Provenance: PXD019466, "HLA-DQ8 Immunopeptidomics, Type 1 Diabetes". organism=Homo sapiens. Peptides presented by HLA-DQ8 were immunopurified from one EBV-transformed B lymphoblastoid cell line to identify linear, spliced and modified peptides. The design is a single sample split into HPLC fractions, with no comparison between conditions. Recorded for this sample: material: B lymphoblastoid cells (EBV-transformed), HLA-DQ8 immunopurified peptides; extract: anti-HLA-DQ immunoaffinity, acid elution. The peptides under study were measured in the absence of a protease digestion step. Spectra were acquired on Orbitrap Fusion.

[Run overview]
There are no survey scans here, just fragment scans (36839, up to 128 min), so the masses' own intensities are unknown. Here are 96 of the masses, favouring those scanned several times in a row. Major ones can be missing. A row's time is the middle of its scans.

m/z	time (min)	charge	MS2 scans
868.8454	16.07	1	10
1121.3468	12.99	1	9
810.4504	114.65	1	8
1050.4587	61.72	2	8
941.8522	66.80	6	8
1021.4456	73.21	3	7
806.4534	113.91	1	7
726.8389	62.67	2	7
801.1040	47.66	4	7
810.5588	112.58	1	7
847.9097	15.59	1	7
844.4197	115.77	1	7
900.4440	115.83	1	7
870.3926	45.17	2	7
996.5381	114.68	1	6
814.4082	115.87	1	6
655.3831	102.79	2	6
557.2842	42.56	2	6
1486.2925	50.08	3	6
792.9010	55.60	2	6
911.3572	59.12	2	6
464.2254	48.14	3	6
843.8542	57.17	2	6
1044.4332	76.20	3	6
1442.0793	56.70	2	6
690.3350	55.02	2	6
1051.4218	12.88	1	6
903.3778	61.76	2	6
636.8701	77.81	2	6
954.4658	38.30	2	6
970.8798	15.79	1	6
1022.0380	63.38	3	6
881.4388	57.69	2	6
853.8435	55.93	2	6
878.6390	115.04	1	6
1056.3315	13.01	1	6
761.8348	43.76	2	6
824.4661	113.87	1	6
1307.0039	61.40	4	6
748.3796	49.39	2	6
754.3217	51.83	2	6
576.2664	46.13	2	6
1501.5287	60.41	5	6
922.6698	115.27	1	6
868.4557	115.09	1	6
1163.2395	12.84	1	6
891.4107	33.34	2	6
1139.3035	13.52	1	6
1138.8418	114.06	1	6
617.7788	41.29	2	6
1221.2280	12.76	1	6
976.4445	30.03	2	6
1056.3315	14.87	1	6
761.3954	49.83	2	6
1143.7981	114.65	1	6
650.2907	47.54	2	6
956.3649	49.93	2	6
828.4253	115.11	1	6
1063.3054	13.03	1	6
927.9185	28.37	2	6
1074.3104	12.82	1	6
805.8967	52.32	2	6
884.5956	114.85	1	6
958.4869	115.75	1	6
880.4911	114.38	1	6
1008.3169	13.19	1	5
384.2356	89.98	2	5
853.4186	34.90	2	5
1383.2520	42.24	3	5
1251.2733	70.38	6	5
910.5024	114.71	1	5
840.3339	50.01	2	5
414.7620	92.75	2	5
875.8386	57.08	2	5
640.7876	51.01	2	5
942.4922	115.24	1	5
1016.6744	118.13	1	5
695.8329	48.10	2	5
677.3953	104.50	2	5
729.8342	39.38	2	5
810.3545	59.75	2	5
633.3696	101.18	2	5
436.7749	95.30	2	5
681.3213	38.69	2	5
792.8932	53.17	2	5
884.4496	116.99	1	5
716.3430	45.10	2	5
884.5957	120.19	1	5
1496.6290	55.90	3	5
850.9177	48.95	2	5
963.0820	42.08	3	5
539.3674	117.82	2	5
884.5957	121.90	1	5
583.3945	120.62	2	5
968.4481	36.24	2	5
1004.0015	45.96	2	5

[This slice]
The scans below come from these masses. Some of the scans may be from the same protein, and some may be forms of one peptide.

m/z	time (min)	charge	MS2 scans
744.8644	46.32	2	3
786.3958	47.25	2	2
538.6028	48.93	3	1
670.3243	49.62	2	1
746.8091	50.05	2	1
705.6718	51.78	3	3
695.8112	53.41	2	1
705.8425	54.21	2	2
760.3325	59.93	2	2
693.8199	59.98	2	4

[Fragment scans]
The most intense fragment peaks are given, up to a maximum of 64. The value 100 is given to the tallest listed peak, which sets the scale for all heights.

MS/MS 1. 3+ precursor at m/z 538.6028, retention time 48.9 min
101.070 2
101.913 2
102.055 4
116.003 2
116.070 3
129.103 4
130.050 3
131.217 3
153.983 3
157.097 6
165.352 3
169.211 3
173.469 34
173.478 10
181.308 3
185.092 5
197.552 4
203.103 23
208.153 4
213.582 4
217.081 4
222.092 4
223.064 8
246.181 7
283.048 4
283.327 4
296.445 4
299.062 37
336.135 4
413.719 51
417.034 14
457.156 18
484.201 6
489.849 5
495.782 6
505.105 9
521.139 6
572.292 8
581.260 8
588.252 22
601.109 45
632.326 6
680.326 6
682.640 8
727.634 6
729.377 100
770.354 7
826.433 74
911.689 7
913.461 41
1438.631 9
Best hit: EETDLISPPQEEVK
Confidence: strong, 90%
Competing matches: nothing close
Peak labels: y6 729.38, y7 826.43, y7^2 413.72, y8 913.46, b5 588.25, b4-H2O 457.16, int PPQEE 581.26, b7-H2O 770.35, y2 246.18, int PPQEEV 680.33, y5 632.33, int PQEE 484.20, int SP-CO 157.10, int SP 185.09, int TD 217.08, a1 102.06, y1-H2O 129.10, immonium Q 101.07

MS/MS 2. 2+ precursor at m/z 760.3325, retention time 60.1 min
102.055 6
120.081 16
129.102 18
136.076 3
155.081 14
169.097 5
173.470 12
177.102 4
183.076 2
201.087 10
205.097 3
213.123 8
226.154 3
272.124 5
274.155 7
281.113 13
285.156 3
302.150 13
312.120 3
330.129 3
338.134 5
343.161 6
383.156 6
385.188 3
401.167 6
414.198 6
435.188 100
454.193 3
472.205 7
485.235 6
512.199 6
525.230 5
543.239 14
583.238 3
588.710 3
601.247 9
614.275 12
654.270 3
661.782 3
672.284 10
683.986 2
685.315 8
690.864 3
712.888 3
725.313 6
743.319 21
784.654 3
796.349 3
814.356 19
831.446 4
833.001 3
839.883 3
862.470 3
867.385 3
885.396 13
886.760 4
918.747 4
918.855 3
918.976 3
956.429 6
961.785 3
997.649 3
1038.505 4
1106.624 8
Best hit: EAEAEAAAAAAEPGFD
Confidence: very strong, 99%
Competing matches: nothing close
Peak labels: y4 435.19, b8 743.32, b9 814.36, immonium F 120.08, int PG 155.08, int PGF 302.15, y2 281.11, b10 885.40, b7 672.28, b2 201.09, b6 601.25, b5-H2O 512.20, int AEAA 343.16, b8-H2O 725.31, b4 401.17, a1 102.06, b4-H2O 383.16, b11 956.43, int AEA 272.12, y3 338.13, int GF-CO 177.10, b7-H2O 654.27, b9-H2O 796.35, b3 330.13, int AAAA 285.16, b6-H2O 583.24, b10-H2O 867.39, b3-H2O 312.12, int GF 205.10, b2-H2O 183.08

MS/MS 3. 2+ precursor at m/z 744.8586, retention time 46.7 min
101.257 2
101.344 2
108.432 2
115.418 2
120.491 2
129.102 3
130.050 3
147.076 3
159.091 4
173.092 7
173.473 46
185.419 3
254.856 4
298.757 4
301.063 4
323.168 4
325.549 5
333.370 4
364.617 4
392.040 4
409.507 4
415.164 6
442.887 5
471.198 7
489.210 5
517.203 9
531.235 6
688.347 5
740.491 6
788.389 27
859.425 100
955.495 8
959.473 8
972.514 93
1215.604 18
Best hit: DGTGWIATRPASEQ
Confidence: strong, 90%
Competing matches: nothing close
Peak labels: y8 859.43, y9 972.51, y7 788.39, y11 1215.60, b5 517.20, int AT 173.09, y5 531.24, a5 489.21, immonium W 159.09, y1 147.08, y1-NH3 130.05

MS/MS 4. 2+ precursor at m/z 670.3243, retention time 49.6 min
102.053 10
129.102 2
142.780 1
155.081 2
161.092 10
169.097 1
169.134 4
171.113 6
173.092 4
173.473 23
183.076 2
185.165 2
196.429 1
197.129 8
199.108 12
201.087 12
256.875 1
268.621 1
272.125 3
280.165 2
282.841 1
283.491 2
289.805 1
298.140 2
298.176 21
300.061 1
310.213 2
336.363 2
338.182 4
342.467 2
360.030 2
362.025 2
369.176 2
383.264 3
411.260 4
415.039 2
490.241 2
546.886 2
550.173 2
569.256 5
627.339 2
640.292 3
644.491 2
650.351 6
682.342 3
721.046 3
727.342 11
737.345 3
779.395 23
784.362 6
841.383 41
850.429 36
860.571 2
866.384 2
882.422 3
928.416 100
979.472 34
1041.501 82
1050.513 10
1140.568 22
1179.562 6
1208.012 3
Best hit: LPAEPAAEAEAEAA
Confidence: strong, 90%
Competing matches: nothing close
Peak labels: b9 850.43, b10 979.47, b8 779.40, b11 1050.51, y2 161.09, b12 1179.56, b7 650.35, int PAAEAE 569.26, y3-H2O 272.13, int PAE 298.14, int AEPA 369.18

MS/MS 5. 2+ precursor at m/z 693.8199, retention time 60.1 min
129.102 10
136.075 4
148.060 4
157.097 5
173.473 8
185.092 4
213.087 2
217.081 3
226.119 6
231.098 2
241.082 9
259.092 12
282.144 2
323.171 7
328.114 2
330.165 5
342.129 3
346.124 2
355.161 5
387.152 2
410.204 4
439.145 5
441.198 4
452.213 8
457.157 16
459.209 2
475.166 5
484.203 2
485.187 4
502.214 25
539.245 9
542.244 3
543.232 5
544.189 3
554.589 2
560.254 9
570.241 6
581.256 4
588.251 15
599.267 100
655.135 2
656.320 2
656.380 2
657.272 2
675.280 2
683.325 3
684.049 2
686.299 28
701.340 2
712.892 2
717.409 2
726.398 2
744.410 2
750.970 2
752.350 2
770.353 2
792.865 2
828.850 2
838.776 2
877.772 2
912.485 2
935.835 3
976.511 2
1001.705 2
Compared with scan 1, this peptide measures about 227.16 Da lighter. The peaks in common include that scan's b5. Shifted by that mass: that scan's y6 to 502.21 (y4 here), y7 to 599.27 (y5 here), y8 to 686.30 (y6 here).
Best hit: EETDLISPPQEE
Confidence: very strong, 99%
Competing matches: nothing close
Peak labels: y5 599.27, y6 686.30, y4 502.21, b4-H2O 457.16, b5 588.25, b2 259.09, b2-H2O 241.08, a5 560.25, int PPQE 452.21, int PPQ 323.17, int PQ 226.12, b5-H2O 570.24, b4 475.17, int PQE 355.16, int SP-CO 157.10, int TDL 330.17, y4-NH3 485.19, y1 148.06, y5-H2O 581.26, int SP 185.09, int SPPQ 410.20, b3-H2O 342.13, int TD 217.08, b6-H2O 683.33, int ETDL 459.21, y3-H2O 387.15, int SPP 282.14, b6 701.34, int ETD 346.12, y4-H2O 484.20, b7-H2O 770.35, int ETD-H2O 328.11, a2 231.10

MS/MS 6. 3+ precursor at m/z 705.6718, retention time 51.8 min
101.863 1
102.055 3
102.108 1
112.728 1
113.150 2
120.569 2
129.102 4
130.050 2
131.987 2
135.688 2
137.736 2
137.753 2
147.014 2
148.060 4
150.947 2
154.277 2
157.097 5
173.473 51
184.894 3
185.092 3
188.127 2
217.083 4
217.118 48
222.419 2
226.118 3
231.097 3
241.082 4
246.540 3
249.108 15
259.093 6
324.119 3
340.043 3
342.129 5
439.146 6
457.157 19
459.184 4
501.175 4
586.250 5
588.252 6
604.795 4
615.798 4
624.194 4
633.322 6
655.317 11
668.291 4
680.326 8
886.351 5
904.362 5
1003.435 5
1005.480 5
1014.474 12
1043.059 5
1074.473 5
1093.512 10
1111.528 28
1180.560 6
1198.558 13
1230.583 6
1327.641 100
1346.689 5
Relative to scan 1, this peptide measures about 501.21 Da heavier. The peaks in common include that scan's b5. Moved by the same mass: that scan's y6 to 1230.58 (y11 here), y7 to 1327.64 (y12 here).
Best hit: EETDLISPPQEEVKSSEPT
Confidence: strong, 90%
Competing matches: nothing close
Peak labels: y12 1327.64, y2 217.12, b4-H2O 457.16, y12-H2O^2 655.32, b10-NH3 1093.51, int PPQEEV 680.33, b5 588.25, b2 259.09, y11 1230.58, b3-H2O 342.13, y9 1005.48, int SP-CO 157.10, b2-H2O 241.08, int TD 217.08, y11^2 615.80, a2 231.10, int SP 185.09, int PQ 226.12, a1 102.06

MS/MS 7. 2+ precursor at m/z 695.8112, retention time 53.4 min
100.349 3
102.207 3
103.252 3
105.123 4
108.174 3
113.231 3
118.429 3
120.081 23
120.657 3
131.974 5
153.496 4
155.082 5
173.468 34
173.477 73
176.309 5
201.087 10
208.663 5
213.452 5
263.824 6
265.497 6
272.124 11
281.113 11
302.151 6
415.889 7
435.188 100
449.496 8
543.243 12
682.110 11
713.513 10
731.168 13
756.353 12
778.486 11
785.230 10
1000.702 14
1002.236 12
Relative to scan 2, this peptide measures about 129.04 Da lighter. The peaks in common include that scan's y2 and y4. Shifted by that mass: scan 2's b3 to 201.09 (b2 here), b4 to 272.12 (b3 here), b7 to 543.24 (b6 here), b10 to 756.35 (b9 here).
Best hit: AEAEAAAAAAEPGFD
Confidence: strong, 90%
Competing matches: nothing close
Peak labels: y4 435.19, immonium F 120.08, b9 756.35, b6 543.24, b3 272.12, y2 281.11, b2 201.09, int PGF 302.15

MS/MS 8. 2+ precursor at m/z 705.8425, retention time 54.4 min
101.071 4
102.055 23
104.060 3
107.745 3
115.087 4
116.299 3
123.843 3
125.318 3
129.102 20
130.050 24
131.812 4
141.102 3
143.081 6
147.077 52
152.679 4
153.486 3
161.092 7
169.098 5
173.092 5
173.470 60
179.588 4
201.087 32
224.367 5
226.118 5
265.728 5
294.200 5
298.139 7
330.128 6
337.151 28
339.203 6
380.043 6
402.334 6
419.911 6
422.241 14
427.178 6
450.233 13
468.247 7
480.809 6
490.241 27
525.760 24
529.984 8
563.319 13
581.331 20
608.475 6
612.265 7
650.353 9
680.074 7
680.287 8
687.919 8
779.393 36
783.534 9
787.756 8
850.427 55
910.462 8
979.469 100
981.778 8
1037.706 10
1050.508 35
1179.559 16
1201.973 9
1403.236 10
Compared with scan 4, the neutral mass is about 71.04 Da heavier. Shared peaks include scan 4's b7, b8, b9, b10, b11, b12 and y2.
Best hit: LPAEPAAEAEAEAAA
Confidence: very strong, 99%
Competing matches: nothing close
Peak labels: b10 979.47, b9 850.43, b8 779.39, b11 1050.51, immonium E 102.06, b12 1179.56, b7 650.35, y2 161.09, int PAE 298.14, y2-H2O 143.08, int EAE 330.13

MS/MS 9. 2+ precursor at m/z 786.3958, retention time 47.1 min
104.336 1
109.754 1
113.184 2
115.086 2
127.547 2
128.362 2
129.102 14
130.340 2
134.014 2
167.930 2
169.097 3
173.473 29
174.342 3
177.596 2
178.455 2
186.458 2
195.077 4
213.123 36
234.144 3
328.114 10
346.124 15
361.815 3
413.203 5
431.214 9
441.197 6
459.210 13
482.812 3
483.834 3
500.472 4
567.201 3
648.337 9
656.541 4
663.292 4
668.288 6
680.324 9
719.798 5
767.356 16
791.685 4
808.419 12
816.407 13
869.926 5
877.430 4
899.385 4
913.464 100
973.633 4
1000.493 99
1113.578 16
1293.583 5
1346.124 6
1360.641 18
Best hit: ETDLISPPQEEVKS
Confidence: strong, 90%
Competing matches: nothing close
Peak labels: y8 913.46, y9 1000.49, y10 1113.58, b3 346.12, y7 816.41, b4 459.21, b3-H2O 328.11, a4 431.21, int PPQEEV 680.32, b4-H2O 441.20, y2 234.14

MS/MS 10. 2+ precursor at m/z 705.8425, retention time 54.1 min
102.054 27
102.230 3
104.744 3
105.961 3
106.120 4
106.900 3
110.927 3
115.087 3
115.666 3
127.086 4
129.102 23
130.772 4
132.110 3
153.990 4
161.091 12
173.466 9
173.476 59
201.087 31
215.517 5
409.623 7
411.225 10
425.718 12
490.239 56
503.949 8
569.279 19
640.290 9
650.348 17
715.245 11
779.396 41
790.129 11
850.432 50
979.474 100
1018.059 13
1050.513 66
The same precursor as scan 8 and at about the same time. Shared peaks include that scan's b7, b8, b9, b10, b11 and y2.
Best hit: LPAEPAAEAEAEAAA
Confidence: very strong, 99%
Competing matches: nothing close
Peak labels: b10 979.47, b11 1050.51, b9 850.43, b8 779.40, int AE 201.09, immonium E 102.05, b7 650.35, y2 161.09, b4 411.23

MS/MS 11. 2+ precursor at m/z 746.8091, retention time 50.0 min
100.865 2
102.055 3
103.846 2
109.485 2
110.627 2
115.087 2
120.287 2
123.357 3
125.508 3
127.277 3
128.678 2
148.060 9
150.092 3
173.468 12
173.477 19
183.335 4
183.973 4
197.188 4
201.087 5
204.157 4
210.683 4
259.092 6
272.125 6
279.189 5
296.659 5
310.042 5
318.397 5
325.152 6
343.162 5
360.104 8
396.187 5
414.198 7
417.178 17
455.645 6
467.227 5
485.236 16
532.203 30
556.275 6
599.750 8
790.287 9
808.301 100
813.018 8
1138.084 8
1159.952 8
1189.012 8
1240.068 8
Best hit: EAAAAAAEPGFDDEE
Confidence: very strong, 99%
Competing matches: nothing close
Peak labels: y7 808.30, int PGFDD 532.20, int PGFD 417.18, b6 485.24, y7-H2O 790.29, y1 148.06, int DDE 360.10, b5 414.20, b7 556.28, y2-H2O 259.09, b3 272.13, b4-H2O 325.15, b2 201.09, b4 343.16, b5-H2O 396.19, b6-H2O 467.23, a1 102.06

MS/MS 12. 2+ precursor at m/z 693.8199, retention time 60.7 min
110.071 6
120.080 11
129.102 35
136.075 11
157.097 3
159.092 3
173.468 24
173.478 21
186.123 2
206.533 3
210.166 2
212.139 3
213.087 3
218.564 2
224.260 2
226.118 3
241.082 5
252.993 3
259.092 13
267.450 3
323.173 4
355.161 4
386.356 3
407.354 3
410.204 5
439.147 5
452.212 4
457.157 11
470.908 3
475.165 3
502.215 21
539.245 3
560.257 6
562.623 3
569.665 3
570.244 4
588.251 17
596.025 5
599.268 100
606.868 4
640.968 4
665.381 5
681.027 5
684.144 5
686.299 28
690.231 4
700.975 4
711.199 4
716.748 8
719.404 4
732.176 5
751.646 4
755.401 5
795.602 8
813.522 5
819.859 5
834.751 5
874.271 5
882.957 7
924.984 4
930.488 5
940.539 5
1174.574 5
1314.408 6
The same precursor as scan 5. Shared peaks include scan 5's b2, b4, b5, y4, y5 and y6.
Best hit: EETDLISPPQEE
Confidence: very strong, 99%
Competing matches: nothing close
Peak labels: y5 599.27, y6 686.30, y4 502.22, b5 588.25, b2 259.09, b4-H2O 457.16, a5 560.26, int SPPQ 410.20, b2-H2O 241.08, b5-H2O 570.24, int PPQ 323.17, int PQE 355.16, int PPQE 452.21, b4 475.17

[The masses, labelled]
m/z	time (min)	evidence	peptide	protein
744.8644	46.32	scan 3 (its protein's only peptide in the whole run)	DGTGWIATRPASEQ	IGSF1 (rests on one peptide)
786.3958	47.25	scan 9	ETDLISPPQEEVKS	TGOLN2
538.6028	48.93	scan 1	EETDLISPPQEEVK	TGOLN2
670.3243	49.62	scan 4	LPAEPAAEAEAEAA	RNF19B
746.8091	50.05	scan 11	EAAAAAAEPGFDDEE	RNF19B
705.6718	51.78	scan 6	EETDLISPPQEEVKSSEPT	TGOLN2
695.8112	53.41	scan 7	AEAEAAAAAAEPGFD	RNF19B
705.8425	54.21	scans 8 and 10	LPAEPAAEAEAEAAA	RNF19B
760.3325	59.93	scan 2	EAEAEAAAAAAEPGFD	RNF19B
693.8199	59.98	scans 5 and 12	EETDLISPPQEE	TGOLN2

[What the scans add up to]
- Scans 1, 5, 6, 9 and 12: 4 peptides of Trans-Golgi network integral membrane protein 2 (TGOLN2, O43493). These scans cover residues 300-318 of its 437 residues.
- Scans 2, 4, 7, 8, 10 and 11: 5 peptides of E3 ubiquitin-protein ligase RNF19B (RNF19B, Q6ZMZ0). These scans cover residues 80-105 of its 732 residues.